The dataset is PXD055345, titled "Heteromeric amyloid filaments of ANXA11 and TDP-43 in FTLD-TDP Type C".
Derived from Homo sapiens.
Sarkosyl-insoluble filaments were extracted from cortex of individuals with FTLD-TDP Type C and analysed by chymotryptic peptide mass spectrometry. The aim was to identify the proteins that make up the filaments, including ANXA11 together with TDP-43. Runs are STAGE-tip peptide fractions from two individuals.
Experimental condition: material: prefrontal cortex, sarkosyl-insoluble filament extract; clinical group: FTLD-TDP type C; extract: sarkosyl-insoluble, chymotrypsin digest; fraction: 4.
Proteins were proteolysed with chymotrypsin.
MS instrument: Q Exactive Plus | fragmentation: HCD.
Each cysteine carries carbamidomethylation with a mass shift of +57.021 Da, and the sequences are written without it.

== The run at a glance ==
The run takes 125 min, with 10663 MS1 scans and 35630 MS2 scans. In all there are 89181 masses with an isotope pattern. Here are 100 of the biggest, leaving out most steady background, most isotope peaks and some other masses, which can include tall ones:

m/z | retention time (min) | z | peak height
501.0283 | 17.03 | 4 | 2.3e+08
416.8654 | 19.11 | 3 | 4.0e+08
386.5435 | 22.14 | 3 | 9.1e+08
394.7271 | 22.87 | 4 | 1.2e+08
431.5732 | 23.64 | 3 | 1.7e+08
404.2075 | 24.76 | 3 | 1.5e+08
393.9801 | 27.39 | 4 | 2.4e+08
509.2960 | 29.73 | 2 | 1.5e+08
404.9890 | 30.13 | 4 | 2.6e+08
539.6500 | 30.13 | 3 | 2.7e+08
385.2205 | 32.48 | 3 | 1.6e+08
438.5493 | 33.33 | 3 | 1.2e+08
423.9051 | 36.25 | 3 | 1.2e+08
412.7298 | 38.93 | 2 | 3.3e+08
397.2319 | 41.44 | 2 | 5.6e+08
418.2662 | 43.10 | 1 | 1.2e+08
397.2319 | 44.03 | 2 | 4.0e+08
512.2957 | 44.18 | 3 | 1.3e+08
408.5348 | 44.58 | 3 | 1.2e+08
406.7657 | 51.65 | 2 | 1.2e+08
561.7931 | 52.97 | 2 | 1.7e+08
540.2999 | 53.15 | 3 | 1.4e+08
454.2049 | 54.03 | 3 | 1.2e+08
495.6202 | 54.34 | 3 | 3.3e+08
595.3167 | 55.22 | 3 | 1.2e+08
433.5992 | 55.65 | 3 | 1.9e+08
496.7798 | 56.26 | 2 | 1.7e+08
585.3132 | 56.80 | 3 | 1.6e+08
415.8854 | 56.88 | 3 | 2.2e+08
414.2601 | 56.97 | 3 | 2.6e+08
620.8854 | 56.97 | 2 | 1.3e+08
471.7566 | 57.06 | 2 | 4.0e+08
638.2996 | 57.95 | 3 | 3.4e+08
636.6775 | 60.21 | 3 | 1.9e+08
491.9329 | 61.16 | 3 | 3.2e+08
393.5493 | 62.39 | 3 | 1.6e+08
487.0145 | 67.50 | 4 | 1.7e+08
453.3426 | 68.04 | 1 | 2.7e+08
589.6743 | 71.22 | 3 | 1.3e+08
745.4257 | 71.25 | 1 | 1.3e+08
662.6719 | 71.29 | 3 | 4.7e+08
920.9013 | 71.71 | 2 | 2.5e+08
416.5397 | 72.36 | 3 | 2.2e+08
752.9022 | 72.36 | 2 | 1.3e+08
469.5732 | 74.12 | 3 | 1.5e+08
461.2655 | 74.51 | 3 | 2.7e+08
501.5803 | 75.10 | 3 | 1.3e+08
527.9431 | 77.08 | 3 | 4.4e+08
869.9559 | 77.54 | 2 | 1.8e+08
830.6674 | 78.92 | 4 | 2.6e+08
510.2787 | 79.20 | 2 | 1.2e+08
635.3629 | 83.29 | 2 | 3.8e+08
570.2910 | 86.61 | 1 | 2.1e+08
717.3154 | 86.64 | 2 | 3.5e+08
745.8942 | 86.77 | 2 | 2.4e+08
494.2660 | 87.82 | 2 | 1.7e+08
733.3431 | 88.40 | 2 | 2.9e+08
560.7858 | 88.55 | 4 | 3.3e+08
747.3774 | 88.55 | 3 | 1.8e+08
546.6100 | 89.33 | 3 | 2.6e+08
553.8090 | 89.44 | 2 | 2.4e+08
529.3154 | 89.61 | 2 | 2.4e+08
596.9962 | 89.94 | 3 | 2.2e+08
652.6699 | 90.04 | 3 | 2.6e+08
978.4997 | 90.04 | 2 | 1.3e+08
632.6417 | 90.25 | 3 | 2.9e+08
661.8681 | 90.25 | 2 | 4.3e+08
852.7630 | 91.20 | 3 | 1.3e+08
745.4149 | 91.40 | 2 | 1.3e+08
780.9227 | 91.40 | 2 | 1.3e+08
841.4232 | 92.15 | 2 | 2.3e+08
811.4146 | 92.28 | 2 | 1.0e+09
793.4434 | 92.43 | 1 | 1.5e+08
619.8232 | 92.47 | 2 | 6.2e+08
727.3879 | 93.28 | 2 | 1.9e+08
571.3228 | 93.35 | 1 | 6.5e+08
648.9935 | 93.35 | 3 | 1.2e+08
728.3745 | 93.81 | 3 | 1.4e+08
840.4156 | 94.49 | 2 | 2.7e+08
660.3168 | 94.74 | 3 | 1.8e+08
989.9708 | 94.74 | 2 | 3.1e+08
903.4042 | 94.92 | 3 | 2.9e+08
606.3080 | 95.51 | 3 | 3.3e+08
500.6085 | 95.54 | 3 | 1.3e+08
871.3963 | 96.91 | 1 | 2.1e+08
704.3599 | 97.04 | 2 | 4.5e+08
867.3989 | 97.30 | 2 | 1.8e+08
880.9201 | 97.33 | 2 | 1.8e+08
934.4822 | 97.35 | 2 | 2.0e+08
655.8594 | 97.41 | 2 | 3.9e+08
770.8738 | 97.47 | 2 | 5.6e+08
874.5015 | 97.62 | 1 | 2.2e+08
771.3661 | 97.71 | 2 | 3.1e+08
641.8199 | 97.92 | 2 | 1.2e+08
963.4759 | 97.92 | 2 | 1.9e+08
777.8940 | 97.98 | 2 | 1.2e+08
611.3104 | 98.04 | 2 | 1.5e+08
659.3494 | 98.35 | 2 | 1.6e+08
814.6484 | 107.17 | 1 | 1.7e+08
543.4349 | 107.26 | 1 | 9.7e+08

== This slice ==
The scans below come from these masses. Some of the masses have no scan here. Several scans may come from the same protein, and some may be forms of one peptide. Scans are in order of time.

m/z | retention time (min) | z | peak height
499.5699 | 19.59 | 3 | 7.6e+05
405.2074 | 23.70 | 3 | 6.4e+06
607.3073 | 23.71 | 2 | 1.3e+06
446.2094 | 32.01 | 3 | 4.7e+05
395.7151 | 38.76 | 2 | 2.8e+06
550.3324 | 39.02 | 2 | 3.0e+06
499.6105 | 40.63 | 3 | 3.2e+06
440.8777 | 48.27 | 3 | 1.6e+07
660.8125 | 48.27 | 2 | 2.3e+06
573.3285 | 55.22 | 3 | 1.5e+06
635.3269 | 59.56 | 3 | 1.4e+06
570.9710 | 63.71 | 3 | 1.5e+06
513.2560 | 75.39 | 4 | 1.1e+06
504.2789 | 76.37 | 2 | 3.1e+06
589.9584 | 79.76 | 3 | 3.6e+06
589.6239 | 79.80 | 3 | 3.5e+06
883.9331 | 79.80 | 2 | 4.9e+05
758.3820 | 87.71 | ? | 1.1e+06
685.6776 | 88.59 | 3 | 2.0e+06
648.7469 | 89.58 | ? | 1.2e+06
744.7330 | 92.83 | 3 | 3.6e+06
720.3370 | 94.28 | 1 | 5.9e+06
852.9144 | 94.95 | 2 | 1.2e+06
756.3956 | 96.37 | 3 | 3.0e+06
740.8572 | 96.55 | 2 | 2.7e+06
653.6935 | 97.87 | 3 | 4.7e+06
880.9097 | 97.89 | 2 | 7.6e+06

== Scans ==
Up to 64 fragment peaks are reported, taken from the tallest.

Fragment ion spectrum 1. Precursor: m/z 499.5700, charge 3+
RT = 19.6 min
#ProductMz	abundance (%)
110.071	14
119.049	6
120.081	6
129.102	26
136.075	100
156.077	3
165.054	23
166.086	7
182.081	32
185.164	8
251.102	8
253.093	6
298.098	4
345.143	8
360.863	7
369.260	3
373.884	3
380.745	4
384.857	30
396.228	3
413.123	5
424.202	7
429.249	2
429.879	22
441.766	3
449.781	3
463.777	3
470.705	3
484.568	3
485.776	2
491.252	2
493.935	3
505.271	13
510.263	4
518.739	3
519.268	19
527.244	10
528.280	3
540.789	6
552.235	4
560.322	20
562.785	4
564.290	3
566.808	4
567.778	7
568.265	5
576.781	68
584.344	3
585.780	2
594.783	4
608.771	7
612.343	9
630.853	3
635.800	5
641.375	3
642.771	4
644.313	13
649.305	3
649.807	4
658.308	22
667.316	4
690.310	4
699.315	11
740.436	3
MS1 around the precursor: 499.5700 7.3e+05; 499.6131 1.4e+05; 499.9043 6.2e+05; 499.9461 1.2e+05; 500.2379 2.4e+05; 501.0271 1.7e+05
Fragment annotation:
182.081,y1+
345.143,y2+
642.771,y9++
699.315,y10++
369.260,b3+
612.343,b5+
740.436,b6+
519.268,b8++
576.781,b9++
658.308,b10++
690.310,y10-H2O++
510.263,b8-H2O++
567.778,b9-H2O++
568.265,b9-NH3++
649.305,b10-H2O++
185.164,a2+
253.093,int. HD
298.098,int. CH
413.123,int. CHD
110.071,immonium H
136.075,immonium Y
Best candidate: VLRNEKCHDYY
Posterior probability: 0.99
Lower-ranked matches: nothing close

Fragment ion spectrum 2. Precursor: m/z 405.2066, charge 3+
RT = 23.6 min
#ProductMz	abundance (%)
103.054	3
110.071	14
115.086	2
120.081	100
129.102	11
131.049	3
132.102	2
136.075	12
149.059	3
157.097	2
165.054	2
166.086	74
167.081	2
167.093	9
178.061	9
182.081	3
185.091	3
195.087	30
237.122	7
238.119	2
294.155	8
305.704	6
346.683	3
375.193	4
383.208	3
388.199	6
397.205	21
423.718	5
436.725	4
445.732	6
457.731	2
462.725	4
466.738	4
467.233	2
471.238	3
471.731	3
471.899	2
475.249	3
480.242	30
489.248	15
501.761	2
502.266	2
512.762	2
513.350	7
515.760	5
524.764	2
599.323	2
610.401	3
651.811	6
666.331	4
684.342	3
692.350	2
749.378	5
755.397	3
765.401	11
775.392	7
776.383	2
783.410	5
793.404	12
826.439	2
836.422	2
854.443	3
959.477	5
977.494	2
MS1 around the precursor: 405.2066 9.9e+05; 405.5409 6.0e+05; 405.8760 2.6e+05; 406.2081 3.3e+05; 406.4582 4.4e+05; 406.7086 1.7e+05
Fragment annotation:
166.086,y1+
237.122,y2+
195.087,b2+
294.155,b3+
692.350,b7+
346.683,b7++
793.404,b8+
397.205,b8++
445.732,b9++
977.494,b10+
489.248,b10++
524.764,b11++
775.392,b8-H2O+
776.383,b8-NH3+
388.199,b8-H2O++
436.725,b9-H2O++
959.477,b10-H2O+
480.242,b10-H2O++
515.760,b11-H2O++
167.093,a2+
157.097,int. PS-CO
167.081,int. PS-H2O
185.091,int. PS
110.071,immonium H
120.081,immonium F
Best candidate: GHVQRGGTPSAF
Posterior probability: 0.99
Lower-ranked matches: nothing close

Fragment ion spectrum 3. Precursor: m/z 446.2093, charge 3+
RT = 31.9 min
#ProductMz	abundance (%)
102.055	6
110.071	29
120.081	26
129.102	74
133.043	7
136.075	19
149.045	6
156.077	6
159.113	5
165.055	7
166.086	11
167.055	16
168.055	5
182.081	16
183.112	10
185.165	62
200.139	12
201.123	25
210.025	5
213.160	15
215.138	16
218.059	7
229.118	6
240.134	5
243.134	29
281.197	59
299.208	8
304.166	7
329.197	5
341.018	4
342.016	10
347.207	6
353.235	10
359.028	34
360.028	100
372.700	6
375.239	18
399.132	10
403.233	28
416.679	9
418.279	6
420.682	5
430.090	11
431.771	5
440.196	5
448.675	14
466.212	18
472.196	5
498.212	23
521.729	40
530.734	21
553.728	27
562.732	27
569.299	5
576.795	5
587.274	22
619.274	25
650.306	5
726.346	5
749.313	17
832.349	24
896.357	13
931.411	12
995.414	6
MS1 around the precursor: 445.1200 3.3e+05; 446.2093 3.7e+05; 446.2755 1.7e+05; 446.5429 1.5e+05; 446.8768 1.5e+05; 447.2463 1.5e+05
Fragment annotation:
182.081,y1+
399.132,y3+
749.313,y6+
448.675,y7++
995.414,y8+
498.212,y8++
562.732,y9++
619.274,y10++
213.160,b2+
832.349,y7-CH4SO+
416.679,y7-CH4SO++
931.411,y8-CH4SO+
466.212,y8-CH4SO++
530.734,y9-CH4SO++
553.728,y9-H2O++
587.274,y10-CH4SO++
185.165,a2+
102.055,immonium E
110.071,immonium H
133.043,immonium C(cam)
136.075,immonium Y
Best candidate: VLEVM[+15.9949]GRHCGY
Posterior probability: 0.99
Lower-ranked matches: nothing close

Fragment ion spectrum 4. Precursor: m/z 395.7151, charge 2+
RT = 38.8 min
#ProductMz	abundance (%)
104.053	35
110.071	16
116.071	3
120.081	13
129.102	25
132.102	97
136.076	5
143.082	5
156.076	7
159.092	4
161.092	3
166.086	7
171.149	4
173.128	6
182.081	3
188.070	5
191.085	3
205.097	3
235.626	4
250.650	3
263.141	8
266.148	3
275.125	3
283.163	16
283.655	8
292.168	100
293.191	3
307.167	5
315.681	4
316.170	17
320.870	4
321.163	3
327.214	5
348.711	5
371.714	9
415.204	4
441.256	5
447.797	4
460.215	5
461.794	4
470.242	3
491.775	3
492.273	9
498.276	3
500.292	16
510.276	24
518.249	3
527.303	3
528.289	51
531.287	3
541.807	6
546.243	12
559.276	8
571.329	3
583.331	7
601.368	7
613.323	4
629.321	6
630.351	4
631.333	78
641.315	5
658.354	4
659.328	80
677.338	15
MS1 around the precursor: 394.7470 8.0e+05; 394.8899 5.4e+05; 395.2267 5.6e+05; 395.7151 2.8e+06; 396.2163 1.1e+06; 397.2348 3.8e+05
Fragment annotation:
132.102,y1+
263.141,y2+
677.338,y7+
327.214,b3+
441.256,b5+
528.289,b6+
659.328,b7+
510.276,b6-H2O+
641.315,b7-H2O+
321.163,b7-H2O++
500.292,a6+
631.333,a7+
104.053,immonium M
Best candidate: LGRGGSML
Posterior probability: 0.90
Lower-ranked matches: nothing close

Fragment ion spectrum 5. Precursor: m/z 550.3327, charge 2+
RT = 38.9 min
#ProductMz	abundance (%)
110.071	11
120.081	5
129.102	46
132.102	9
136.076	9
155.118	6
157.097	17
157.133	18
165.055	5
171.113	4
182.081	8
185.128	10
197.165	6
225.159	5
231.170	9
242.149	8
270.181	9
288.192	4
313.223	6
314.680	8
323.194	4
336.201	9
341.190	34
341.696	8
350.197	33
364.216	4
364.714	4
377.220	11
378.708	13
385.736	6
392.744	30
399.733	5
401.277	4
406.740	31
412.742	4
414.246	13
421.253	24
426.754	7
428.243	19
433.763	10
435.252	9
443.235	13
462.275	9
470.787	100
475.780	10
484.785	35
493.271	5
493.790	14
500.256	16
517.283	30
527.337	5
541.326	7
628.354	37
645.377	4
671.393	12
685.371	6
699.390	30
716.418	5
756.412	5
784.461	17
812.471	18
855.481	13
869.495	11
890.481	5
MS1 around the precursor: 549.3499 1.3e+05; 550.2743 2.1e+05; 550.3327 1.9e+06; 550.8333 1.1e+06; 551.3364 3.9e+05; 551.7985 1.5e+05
Fragment annotation:
132.102,y1+
231.170,y2+
288.192,y3+
401.277,y4+
443.235,b5+
500.256,b6+
628.354,b7+
314.680,b7++
699.390,b8+
350.197,b8++
812.471,b9+
406.740,b9++
869.495,b10+
435.252,b10++
484.785,b11++
270.181,y3-H2O+
341.190,b8-H2O++
475.780,b11-H2O++
671.393,a8+
541.326,p-H2O++
242.149,int. AIG
313.223,int. KAI
Best candidate: RASGAGKAIGVL
Posterior probability: 0.99
Lower-ranked matches: nothing close

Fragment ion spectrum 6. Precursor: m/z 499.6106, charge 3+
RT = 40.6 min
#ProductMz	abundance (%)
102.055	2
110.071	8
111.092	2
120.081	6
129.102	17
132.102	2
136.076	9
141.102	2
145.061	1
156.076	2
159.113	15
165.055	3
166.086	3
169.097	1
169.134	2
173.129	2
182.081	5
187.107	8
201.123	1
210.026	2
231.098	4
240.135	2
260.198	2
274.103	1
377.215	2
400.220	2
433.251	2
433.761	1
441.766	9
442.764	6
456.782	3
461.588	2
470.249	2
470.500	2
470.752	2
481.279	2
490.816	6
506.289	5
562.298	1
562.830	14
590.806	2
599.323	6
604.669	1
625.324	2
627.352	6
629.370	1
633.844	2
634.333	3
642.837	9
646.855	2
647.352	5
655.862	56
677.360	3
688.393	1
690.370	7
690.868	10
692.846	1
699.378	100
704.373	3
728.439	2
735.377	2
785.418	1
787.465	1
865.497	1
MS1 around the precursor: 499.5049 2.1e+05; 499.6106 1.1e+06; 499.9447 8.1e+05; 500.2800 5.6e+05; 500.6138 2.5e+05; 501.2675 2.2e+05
Fragment annotation:
132.102,y1+
441.766,y7++
506.289,y8++
562.830,y9++
627.352,y10++
655.862,y11++
699.378,y12++
187.107,b2+
629.370,y5-NH3+
728.439,y6-NH3+
865.497,y7-NH3+
433.251,y7-NH3++
646.855,y11-H2O++
647.352,y11-NH3++
690.370,y12-H2O++
690.868,y12-NH3++
169.097,b2-H2O+
159.113,a2+
145.061,int. SG
173.129,int. VT-CO
201.123,int. VT
274.103,int. SGE
102.055,immonium E
110.071,immonium H
Best candidate: VSGELEHVTRRTL
Posterior probability: 0.99
Lower-ranked matches: nothing close

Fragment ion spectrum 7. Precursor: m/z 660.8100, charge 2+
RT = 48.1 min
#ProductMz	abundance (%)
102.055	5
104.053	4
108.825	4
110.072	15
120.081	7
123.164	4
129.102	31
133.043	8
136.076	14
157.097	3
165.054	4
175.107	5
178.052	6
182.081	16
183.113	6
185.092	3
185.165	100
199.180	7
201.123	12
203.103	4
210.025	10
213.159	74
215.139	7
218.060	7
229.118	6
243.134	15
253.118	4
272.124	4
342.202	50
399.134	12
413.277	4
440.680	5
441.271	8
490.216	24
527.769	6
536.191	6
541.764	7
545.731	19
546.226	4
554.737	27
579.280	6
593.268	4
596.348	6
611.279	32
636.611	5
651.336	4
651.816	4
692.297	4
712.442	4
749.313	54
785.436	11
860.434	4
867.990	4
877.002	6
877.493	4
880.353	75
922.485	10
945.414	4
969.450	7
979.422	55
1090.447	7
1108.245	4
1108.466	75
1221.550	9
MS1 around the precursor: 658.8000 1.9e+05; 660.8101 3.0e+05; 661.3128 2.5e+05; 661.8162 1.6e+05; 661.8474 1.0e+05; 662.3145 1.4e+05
Compared with scan 3, this peptide measures about 16.00 Da lighter. The peaks in common include that scan's b2+, y1+, y3+ and y6+. Shifted by that mass, divided by the ion's charge: scan 3's y7++ to 440.680, y8+ to 979.422, y8++ to 490.216, y9++ to 554.737, y10++ to 611.279.
Fragment annotation:
182.081,y1+
399.134,y3+
536.191,y4+
692.297,y5+
749.313,y6+
880.353,y7+
440.680,y7++
979.422,y8+
490.216,y8++
1108.466,y9+
554.737,y9++
1221.550,y10+
611.279,y10++
213.159,b2+
342.202,b3+
441.271,b4+
785.436,b7+
922.485,b8+
541.764,b9++
1090.447,y9-H2O+
545.731,y9-H2O++
546.226,y9-NH3++
185.165,a2+
413.277,a4+
201.123,int. EV-CO
215.139,int. LE-CO
218.060,int. CG
229.118,int. EV
243.134,int. LE
102.055,immonium E
104.053,immonium M
110.072,immonium H
133.043,immonium C(cam)
136.076,immonium Y
Best candidate: VLEVMGRHCGY
Posterior probability: 0.99
Lower-ranked matches: nothing close

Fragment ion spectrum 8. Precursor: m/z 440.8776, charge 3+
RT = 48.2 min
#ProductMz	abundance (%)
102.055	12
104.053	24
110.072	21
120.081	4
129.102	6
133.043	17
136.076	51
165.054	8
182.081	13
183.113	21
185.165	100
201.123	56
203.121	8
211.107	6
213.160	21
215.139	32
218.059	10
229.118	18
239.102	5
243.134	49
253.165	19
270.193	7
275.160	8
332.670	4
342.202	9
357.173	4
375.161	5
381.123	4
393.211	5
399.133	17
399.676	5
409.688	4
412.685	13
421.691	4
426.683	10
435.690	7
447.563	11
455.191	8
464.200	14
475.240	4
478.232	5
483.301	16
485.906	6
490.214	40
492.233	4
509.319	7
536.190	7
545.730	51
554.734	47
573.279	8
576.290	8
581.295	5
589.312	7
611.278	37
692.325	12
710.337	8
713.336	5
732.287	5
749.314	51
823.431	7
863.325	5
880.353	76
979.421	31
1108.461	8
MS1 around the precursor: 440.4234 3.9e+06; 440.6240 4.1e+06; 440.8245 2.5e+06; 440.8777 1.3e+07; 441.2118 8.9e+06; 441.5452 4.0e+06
Same neutral mass as scan 7, in a different charge state and at about the same time. Recurring here: that scan's y4+, y6+, y7+, y8+, y8++, y9+, y9++ and y10++.
Fragment annotation:
182.081,y1+
239.102,y2+
399.133,y3+
536.190,y4+
749.314,y6+
375.161,y6++
880.353,y7+
979.421,y8+
490.214,y8++
1108.461,y9+
554.734,y9++
611.278,y10++
213.160,b2+
342.202,b3+
381.123,y3-H2O+
732.287,y6-NH3+
863.325,y7-NH3+
545.730,y9-H2O++
185.165,a2+
201.123,int. EV-CO
211.107,int. EV-H2O
215.139,int. LE-CO
218.059,int. CG
229.118,int. EV
243.134,int. LE
102.055,immonium E
104.053,immonium M
110.072,immonium H
133.043,immonium C(cam)
136.076,immonium Y
Best candidate: VLEVMGRHCGY
Posterior probability: 0.99
Lower-ranked matches: nothing close

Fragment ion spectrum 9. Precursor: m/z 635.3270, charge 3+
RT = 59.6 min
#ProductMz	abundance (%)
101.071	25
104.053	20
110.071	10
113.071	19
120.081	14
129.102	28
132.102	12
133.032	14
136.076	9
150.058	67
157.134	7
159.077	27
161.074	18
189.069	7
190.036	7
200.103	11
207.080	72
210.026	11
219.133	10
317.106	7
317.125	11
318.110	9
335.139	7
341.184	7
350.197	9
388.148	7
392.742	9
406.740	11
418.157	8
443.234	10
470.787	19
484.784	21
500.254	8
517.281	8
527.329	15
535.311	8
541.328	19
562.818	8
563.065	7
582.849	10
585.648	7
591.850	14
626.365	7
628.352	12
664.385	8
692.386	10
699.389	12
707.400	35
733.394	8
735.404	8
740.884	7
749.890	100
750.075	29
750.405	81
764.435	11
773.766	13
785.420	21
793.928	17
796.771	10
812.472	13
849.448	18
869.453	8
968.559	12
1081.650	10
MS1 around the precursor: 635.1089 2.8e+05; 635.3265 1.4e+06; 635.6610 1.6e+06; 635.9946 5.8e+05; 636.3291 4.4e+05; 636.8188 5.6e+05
Compared with scan 5, the neutral mass is about 804.31 Da heavier. Shared peaks include scan 5's b5+, b6+, b7+, b8+, b8++, b9+, b9++ and b11++.
Fragment annotation:
150.058,y1+
207.080,y2+
335.139,y3+
443.234,b5+
500.254,b6+
628.352,b7+
699.389,b8+
350.197,b8++
812.472,b9+
406.740,b9++
968.559,b11+
484.784,b11++
1081.650,b12+
541.328,b12++
591.850,b13++
692.386,b16++
785.420,b18++
849.448,b19++
189.069,y2-H2O+
317.125,y3-H2O+
318.110,y3-NH3+
582.849,b13-H2O++
626.365,b14-H2O++
869.453,b20-NH3++
159.077,int. AS
200.103,int. AQ
317.106,int. SGGD
101.071,immonium Q
104.053,immonium M
Best candidate: RASGAGKAIGVLTSGGDAQGM
Posterior probability: 0.99
Lower-ranked matches: nothing close

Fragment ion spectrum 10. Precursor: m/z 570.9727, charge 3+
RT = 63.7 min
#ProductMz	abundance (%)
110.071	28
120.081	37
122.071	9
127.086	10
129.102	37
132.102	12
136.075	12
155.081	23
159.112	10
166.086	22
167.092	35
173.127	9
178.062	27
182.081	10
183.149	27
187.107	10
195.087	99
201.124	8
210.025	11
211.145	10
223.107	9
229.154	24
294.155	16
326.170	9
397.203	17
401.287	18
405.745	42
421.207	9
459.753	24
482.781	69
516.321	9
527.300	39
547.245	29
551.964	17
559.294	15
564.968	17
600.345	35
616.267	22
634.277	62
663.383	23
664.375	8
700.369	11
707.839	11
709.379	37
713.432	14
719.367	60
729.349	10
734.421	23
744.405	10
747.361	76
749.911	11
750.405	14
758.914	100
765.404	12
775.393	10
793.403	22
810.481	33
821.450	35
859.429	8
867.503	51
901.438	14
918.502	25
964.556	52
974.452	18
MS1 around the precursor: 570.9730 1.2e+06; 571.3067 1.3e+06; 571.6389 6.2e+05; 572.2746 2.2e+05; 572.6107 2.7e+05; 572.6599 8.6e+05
Relative to scan 2, this peptide measures about 497.30 Da heavier. Shared peaks include scan 2's b2+, b3+, b8+ and b8++. Shifted by that mass: that scan's y1+ to 663.383 (y5+ here), y2+ to 734.421 (y6+ here).
Fragment annotation:
132.102,y1+
401.287,y3+
663.383,y5+
734.421,y6+
821.450,y7+
918.502,y8+
459.753,y8++
709.379,y13++
758.914,y14++
551.964,y15+++
195.087,b2+
294.155,b3+
793.403,b8+
397.203,b8++
700.369,y13-H2O++
749.911,y14-H2O++
750.405,y14-NH3++
775.393,b8-H2O+
167.092,a2+
564.968,p-H2O+++
110.071,immonium H
120.081,immonium F
Best candidate: GHVQRGGTPSAFDRIL
Posterior probability: 0.99
Lower-ranked matches: nothing close

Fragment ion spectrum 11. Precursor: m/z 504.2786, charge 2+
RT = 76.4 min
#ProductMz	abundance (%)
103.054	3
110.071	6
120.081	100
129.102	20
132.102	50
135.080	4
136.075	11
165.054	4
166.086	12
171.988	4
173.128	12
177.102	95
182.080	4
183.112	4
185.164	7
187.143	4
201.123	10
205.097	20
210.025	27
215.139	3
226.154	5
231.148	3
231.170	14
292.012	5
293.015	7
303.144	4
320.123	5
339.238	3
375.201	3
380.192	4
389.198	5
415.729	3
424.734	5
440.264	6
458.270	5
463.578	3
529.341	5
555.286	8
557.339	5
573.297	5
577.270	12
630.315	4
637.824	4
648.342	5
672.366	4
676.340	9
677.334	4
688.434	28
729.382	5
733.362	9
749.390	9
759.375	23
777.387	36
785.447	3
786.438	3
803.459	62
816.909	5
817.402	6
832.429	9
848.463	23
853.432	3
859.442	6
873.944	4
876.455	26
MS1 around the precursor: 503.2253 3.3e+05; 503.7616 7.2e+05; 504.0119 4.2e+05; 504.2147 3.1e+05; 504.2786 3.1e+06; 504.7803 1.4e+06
Fragment annotation:
132.102,y1+
231.170,y2+
688.434,y6+
803.459,y7+
205.097,b2+
320.123,b3+
577.270,b5+
676.340,b6+
777.387,b7+
389.198,b7++
876.455,b8+
785.447,y7-H2O+
786.438,y7-NH3+
759.375,b7-H2O+
380.192,b7-H2O++
177.102,a2+
648.342,a6+
749.390,a7+
848.463,a8+
173.128,int. VT-CO
183.112,int. VT-H2O
201.123,int. VT
458.270,int. TRVT
120.081,immonium F
Best candidate: GFDTRVTVL
Posterior probability: 0.99
Lower-ranked matches: nothing close

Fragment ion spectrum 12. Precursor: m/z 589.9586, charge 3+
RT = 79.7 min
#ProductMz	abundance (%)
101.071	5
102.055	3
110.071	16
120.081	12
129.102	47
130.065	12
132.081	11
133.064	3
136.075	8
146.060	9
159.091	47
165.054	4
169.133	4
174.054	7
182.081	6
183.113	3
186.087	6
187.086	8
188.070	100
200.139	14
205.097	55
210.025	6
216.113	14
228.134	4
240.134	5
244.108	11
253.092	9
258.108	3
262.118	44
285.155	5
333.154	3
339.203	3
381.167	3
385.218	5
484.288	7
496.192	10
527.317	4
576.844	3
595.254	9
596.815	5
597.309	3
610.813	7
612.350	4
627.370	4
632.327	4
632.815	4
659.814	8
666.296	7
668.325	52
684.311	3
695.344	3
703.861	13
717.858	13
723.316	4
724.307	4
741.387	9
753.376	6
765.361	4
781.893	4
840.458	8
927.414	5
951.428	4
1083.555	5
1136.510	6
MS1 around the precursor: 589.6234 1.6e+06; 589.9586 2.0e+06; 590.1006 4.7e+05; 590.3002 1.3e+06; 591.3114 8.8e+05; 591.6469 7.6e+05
Fragment annotation:
205.097,y1+
262.118,y2+
333.154,y3+
684.311,y6+
927.414,y8+
200.139,b2+
385.218,b4+
484.288,b5+
612.350,b6+
741.387,b7+
840.458,b8+
1083.555,b10+
610.813,b11++
668.325,b12++
717.858,b13++
753.376,b14++
781.893,b15++
187.086,y1-H2O+
244.108,y2-H2O+
666.296,y6-H2O+
183.113,b2-NH3+
240.134,b3-NH3+
120.081,b3-H2O++
659.814,b12-NH3++
186.087,int. GQ
228.134,int. QV
253.092,int. HD
258.108,int. QE
285.155,int. GQV
381.167,int. GWH
496.192,int. GWHD
101.071,immonium Q
102.055,immonium E
110.071,immonium H
159.091,immonium W
Best candidate: AKGQVQEVGWHDVAGW selected as M+1
Posterior probability: 0.99
Lower-ranked matches: nothing close

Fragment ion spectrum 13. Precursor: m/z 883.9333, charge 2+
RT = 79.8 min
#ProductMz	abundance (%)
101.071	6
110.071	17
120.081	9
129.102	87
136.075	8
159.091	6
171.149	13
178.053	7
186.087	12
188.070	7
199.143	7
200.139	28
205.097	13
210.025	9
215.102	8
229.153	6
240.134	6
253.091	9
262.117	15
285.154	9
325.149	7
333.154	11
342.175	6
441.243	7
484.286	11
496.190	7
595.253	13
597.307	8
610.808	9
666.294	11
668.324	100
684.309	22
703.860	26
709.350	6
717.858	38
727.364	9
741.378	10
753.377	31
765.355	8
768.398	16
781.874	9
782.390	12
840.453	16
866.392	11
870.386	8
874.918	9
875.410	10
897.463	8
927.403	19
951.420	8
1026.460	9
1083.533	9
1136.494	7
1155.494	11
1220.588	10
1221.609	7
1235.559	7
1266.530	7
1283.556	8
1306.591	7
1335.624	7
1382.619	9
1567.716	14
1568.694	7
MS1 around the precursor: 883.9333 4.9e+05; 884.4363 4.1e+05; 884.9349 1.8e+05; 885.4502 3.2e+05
Fragment annotation:
205.097,y1+
262.117,y2+
333.154,y3+
684.309,y6+
870.386,y7+
927.403,y8+
1026.460,y9+
1155.494,y10+
1283.556,y11+
1382.619,y12+
1567.716,y14+
200.139,b2+
484.286,b5+
741.378,b7+
840.453,b8+
897.463,b9+
1083.533,b10+
1220.588,b11+
610.808,b11++
1335.624,b12+
668.324,b12++
717.858,b13++
753.377,b14++
781.874,b15++
666.294,y6-H2O+
1266.530,y11-NH3+
240.134,b3-NH3+
709.350,b13-NH3++
874.918,p-H2O++
875.410,p-NH3++
186.087,int. GQ
215.102,int. DV
253.091,int. HD
285.154,int. GQV
496.190,int. GWHD
101.071,immonium Q
110.071,immonium H
159.091,immonium W
Best candidate: AKGQVQEVGWHDVAGW
Posterior probability: 0.99
Lower-ranked matches: nothing close

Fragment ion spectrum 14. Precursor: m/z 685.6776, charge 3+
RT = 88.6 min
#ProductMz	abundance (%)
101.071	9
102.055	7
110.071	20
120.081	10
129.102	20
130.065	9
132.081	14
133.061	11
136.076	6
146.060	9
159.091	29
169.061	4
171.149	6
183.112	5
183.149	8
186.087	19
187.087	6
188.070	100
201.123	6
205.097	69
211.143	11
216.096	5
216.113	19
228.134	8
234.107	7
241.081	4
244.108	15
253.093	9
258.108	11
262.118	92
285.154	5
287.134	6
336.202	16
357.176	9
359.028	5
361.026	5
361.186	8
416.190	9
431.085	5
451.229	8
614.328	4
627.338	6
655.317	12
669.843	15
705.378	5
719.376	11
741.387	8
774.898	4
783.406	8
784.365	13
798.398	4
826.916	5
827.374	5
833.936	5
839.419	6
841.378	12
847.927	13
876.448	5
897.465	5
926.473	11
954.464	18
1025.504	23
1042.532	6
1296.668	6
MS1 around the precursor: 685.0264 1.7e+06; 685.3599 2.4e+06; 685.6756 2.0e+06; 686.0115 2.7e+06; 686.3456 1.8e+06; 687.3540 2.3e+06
Fragment annotation:
205.097,y1+
262.118,y2+
361.186,y3+
336.202,b3+
451.229,b4+
655.317,b6+
784.365,b7+
841.378,b8+
954.464,b9+
1025.504,b10+
669.843,b13++
719.376,b14++
783.406,b15++
847.927,b16++
897.465,b17++
187.087,y1-H2O+
244.108,y2-H2O+
627.338,y12-H2O++
774.898,b15-NH3++
839.419,b16-NH3++
171.149,a2+
926.473,a9+
186.087,int. GQ
228.134,int. QV
253.093,int. HD
258.108,int. QE
285.154,int. GQV
357.176,int. VQE
101.071,immonium Q
102.055,immonium E
110.071,immonium H
120.081,immonium F
159.091,immonium W
Best candidate: VVHDGFEGLAKGQVQEVGW
Posterior probability: 0.99
Lower-ranked matches: nothing close

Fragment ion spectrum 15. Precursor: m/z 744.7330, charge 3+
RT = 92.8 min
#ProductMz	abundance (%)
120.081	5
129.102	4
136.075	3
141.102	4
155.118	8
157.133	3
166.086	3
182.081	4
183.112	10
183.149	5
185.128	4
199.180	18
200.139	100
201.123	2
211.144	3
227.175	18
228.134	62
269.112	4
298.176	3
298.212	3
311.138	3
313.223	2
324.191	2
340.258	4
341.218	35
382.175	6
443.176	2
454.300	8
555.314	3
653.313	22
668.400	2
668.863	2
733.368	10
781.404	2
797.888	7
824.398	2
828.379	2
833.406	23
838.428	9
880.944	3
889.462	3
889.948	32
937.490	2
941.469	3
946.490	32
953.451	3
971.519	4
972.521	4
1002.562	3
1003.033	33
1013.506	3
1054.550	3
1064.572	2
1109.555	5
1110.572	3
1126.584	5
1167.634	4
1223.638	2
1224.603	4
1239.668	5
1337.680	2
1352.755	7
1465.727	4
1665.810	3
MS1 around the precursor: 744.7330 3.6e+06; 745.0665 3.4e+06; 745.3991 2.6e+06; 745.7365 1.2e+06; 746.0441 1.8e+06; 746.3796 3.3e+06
Fragment annotation:
182.081,y1+
269.112,y2+
443.176,y4+
653.313,y6+
781.404,y7+
838.428,y8+
953.451,y9+
1109.555,y10+
1465.727,y14+
733.368,y14++
797.888,y15++
1665.810,y16+
833.406,y16++
889.948,y17++
946.490,y18++
1003.033,y19++
228.134,b2+
341.218,b3+
454.300,b4+
824.398,y16-H2O++
880.944,y17-H2O++
937.490,y18-H2O++
324.191,b3-NH3+
200.139,a2+
313.223,a3+
157.133,int. IA-CO
183.112,int. IS-H2O
183.149,int. PI-CO
185.128,int. IA
199.180,int. II-CO
201.123,int. IS
211.144,int. PI
227.175,int. II
298.176,int. PIS
298.212,int. IIA
340.258,int. III
136.075,immonium Y
Best candidate: NIIIIAEGAIDRN[+0.9840]GKPISSSY
Posterior probability: 0.99
Lower-ranked matches: nothing close

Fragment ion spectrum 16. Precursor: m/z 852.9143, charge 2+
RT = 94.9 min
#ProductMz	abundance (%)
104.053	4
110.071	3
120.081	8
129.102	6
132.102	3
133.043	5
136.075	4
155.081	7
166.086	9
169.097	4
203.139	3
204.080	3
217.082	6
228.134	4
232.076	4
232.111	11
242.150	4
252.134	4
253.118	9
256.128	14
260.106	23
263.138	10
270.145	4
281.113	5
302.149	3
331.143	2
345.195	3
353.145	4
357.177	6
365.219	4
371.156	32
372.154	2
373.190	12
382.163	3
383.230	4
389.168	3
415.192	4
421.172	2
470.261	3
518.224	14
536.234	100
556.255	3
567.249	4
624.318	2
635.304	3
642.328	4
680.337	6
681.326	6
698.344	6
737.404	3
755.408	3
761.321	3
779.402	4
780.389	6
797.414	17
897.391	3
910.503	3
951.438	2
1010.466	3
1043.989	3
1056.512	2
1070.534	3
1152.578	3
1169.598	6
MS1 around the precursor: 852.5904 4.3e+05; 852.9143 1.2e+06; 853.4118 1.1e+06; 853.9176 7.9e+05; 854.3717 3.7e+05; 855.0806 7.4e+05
Fragment annotation:
166.086,y1+
281.113,y2+
382.163,y3+
536.234,y5+
635.304,y6+
260.106,b2+
373.190,b3+
642.328,b6+
755.408,b7+
1070.534,b10+
1169.598,b11+
421.172,y4-H2O+
518.224,y5-H2O+
624.318,b6-H2O+
737.404,b7-H2O+
1152.578,b11-NH3+
133.043,a1+
232.111,a2+
345.195,a3+
155.081,int. PG
169.097,int. PA
217.082,int. TD
252.134,int. PAT-H2O
256.128,int. PGT
270.145,int. PAT
371.156,int. PGTD
383.230,int. IPAT
415.192,int. SNNV
470.261,int. PATIS
120.081,immonium F
Best candidate: CVIPATISNNVPGTDF
Posterior probability: 0.99
Lower-ranked matches: nothing close

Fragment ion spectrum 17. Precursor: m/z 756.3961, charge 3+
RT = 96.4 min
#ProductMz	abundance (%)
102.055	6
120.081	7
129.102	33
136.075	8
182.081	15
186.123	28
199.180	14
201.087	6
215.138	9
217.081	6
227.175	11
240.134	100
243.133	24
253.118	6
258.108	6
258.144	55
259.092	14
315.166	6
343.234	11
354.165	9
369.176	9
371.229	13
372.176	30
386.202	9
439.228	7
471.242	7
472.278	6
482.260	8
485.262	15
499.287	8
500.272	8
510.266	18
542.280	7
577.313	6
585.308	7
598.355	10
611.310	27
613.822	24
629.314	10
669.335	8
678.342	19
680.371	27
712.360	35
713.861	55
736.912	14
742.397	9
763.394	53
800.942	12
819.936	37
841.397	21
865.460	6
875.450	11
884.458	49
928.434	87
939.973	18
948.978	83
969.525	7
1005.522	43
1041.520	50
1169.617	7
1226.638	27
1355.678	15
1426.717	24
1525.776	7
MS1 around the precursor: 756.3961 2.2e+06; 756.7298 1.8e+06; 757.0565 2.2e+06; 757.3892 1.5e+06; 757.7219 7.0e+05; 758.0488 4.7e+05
Fragment annotation:
182.081,y1+
439.228,y3+
510.266,y4+
611.310,y5+
712.360,y6+
841.397,y7+
928.434,y8+
1041.520,y9+
1169.617,y10+
585.308,y10++
1226.638,y11+
613.822,y11++
1355.678,y12+
678.342,y12++
1426.717,y13+
713.861,y13++
1525.776,y14+
763.394,y14++
819.936,y15++
884.458,y16++
948.978,y17++
1005.522,y18++
258.144,b3+
371.229,b4+
500.272,b5+
629.314,b6+
742.397,b7+
669.335,y12-H2O++
875.450,y16-H2O++
939.973,y17-H2O++
240.134,b3-H2O+
482.260,b5-H2O+
343.234,a4+
472.278,a5+
186.123,int. GK
199.180,int. LL-CO
201.087,int. AE
215.138,int. LE-CO
217.081,int. SE
227.175,int. LL
243.133,int. LE
258.108,int. AEG
259.092,int. EE
315.166,int. EGK
354.165,int. LEE-H2O
372.176,int. LEE
386.202,int. AEGK
471.242,int. EELV
485.262,int. LLEE
102.055,immonium E
136.075,immonium Y
Best candidate: GSLLEELVAEGKISETTARTY
Posterior probability: 0.99
Lower-ranked matches: nothing close

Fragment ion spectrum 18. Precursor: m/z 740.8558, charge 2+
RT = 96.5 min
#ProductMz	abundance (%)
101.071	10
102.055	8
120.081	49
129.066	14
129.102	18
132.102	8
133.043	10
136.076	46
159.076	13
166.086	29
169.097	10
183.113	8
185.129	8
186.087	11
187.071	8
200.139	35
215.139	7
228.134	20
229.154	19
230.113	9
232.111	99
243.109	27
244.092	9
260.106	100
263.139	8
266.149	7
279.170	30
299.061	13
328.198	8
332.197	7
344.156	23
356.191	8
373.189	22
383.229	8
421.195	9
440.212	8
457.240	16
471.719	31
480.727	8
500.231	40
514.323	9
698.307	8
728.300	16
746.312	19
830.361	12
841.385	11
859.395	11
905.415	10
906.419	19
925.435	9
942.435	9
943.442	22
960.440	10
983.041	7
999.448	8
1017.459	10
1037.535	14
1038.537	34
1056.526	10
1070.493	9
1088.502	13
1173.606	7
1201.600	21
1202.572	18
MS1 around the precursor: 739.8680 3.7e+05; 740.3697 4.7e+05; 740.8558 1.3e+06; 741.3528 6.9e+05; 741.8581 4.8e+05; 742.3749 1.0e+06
Fragment annotation:
166.086,y1+
279.170,y2+
260.106,b2+
373.189,b3+
746.312,b8+
859.395,b9+
960.440,b10+
1017.459,b11+
1088.502,b12+
728.300,b8-H2O+
841.385,b9-H2O+
942.435,b10-H2O+
999.448,b11-H2O+
1070.493,b12-H2O+
133.043,a1+
232.111,a2+
228.134,int. IGG
230.113,int. TGA
243.109,int. GAN
344.156,int. TGAN
356.191,int. GANI
120.081,immonium F
Best candidate: CVIGGDGSLTGANIF
Posterior probability: 0.50
Lower-ranked matches: CVIGGDGSLTGANLF (confidence 0.50)

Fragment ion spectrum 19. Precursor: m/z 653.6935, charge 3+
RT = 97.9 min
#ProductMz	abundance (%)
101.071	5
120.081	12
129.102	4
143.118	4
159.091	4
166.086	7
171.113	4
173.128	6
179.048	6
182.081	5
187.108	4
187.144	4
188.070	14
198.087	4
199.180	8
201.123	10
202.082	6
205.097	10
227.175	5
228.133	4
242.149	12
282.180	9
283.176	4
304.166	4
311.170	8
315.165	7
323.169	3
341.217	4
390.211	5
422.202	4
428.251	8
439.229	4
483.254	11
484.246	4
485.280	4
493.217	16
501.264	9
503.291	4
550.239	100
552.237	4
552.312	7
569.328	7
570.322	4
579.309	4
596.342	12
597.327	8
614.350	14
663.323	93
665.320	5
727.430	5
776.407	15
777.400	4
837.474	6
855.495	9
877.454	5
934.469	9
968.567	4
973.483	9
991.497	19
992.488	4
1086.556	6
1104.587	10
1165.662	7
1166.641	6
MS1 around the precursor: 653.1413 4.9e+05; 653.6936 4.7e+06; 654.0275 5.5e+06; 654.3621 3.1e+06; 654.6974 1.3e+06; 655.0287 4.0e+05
Fragment annotation:
179.048,y1+
493.217,y4+
550.239,y5+
663.323,y6+
776.407,y7+
877.454,y8+
439.229,y8++
934.469,y9+
991.497,y10+
1104.587,y11+
201.123,b2+
501.264,b5+
614.350,b6+
727.430,b7+
855.495,b8+
968.567,b9+
973.483,y10-H2O+
282.180,b3-H2O+
483.254,b5-H2O+
596.342,b6-H2O+
597.327,b6-NH3+
837.474,b8-H2O+
1165.662,b12-H2O+
1166.641,b12-NH3+
173.128,a2+
143.118,int. LG-CO
171.113,int. LG
187.108,int. SV
199.180,int. II-CO
202.082,int. SN
227.175,int. II
228.133,int. NI
242.149,int. IQ
315.165,int. SNI
341.217,int. NII
428.251,int. SNII
101.071,immonium Q
Best candidate: LSVSNIIQLGGTIIGSARC
Posterior probability: 0.99
Lower-ranked matches: nothing close

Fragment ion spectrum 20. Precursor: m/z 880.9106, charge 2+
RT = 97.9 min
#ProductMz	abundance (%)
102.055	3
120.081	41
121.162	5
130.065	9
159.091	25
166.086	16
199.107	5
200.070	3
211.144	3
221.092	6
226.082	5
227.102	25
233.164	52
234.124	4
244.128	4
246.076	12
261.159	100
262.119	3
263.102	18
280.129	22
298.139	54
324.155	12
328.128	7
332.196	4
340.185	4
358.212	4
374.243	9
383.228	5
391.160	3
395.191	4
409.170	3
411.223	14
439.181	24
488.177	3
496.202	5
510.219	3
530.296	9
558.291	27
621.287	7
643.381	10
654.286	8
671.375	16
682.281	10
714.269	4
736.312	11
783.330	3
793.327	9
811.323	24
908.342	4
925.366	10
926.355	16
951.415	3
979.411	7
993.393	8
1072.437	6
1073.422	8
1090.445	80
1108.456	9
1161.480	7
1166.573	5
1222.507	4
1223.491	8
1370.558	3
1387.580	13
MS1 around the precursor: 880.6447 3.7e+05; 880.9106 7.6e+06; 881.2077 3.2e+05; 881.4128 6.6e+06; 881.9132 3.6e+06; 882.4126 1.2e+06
Fragment annotation:
166.086,y1+
280.129,y2+
409.170,y3+
993.393,y8+
1090.445,y9+
1161.480,y10+
1387.580,y12+
261.159,b2+
374.243,b3+
671.375,b6+
1166.573,b11+
262.119,y2-H2O+
263.102,y2-NH3+
391.160,y3-H2O+
1072.437,y9-H2O+
1073.422,y9-NH3+
1370.558,y12-NH3+
233.164,a2+
643.381,a6+
199.107,int. PE-CO
211.144,int. IP
227.102,int. PE
298.139,int. PEA
324.155,int. PPE
340.185,int. IPE
358.212,int. FIP
395.191,int. PEAP
411.223,int. IPEA
439.181,int. PPED
488.177,int. EDGW
496.202,int. PPEDG
621.287,int. PEAPPE
682.281,int. PPEDGW
714.269,int. PEDGWE
102.055,immonium E
120.081,immonium F
159.091,immonium W
Best candidate: LFIPEAPPEDGWENF
Posterior probability: 0.99
Lower-ranked matches: nothing close

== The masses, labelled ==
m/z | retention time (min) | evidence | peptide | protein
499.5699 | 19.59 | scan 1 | VLRNEKCHDYY | PFKL
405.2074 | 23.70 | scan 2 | GHVQRGGTPSAF | PFKL (or a close relative)
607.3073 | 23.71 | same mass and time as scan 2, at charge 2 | GHVQRGGTPSAF | PFKL (or a close relative)
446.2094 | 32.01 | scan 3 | VLEVM[+15.9949]GRHCGY | PFKL (or a close relative)
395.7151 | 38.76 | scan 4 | LGRGGSML | PFKL
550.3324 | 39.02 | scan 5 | RASGAGKAIGVL | PFKL
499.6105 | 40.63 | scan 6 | VSGELEHVTRRTL | PFKL
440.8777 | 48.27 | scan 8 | VLEVMGRHCGY | PFKL (or a close relative)
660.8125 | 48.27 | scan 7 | VLEVMGRHCGY | PFKL (or a close relative)
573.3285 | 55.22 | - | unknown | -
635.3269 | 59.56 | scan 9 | RASGAGKAIGVLTSGGDAQGM | PFKL
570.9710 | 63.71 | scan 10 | GHVQRGGTPSAFDRIL | PFKL (or a close relative)
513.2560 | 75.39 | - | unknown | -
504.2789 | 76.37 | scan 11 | GFDTRVTVL | PFKL
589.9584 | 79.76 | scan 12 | AKGQVQEVGWHDVAGW selected as M+1 | PFKL
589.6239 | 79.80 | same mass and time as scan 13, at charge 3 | AKGQVQEVGWHDVAGW | PFKL
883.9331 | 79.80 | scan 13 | AKGQVQEVGWHDVAGW | PFKL
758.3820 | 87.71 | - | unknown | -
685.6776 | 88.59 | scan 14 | VVHDGFEGLAKGQVQEVGW | PFKL
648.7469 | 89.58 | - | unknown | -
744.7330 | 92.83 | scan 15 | NIIIIAEGAIDRN[+0.9840]GKPISSSY | PFKL
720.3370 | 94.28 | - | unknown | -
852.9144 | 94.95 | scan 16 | CVIPATISNNVPGTDF | PFKL
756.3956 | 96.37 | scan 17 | GSLLEELVAEGKISETTARTY | PFKL
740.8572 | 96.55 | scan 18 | CVIGGDGSLTGANIF (I or L uncertain) | PFKL (or a close relative)
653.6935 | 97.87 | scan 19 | LSVSNIIQLGGTIIGSARC | PFKL
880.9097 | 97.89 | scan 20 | LFIPEAPPEDGWENF | PFKL

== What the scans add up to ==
- Scans 1, 2, 3, 4, 5, 6, 7, 8, 9, 10, 11, 12, 13, 14, 15, 16, 17, 18, 19 and 20: 17 peptides of ATP-dependent 6-phosphofructokinase, liver type (PFKL, P17858). These scans cover residues 10-30, 71-89, 114-128, 133-153, 204-214, 228-242, 258-278, 288-312, 434-466, 522-537, 624-634 and 762-774 of its 780 residues. 4 of the peptides could also come from a close relative.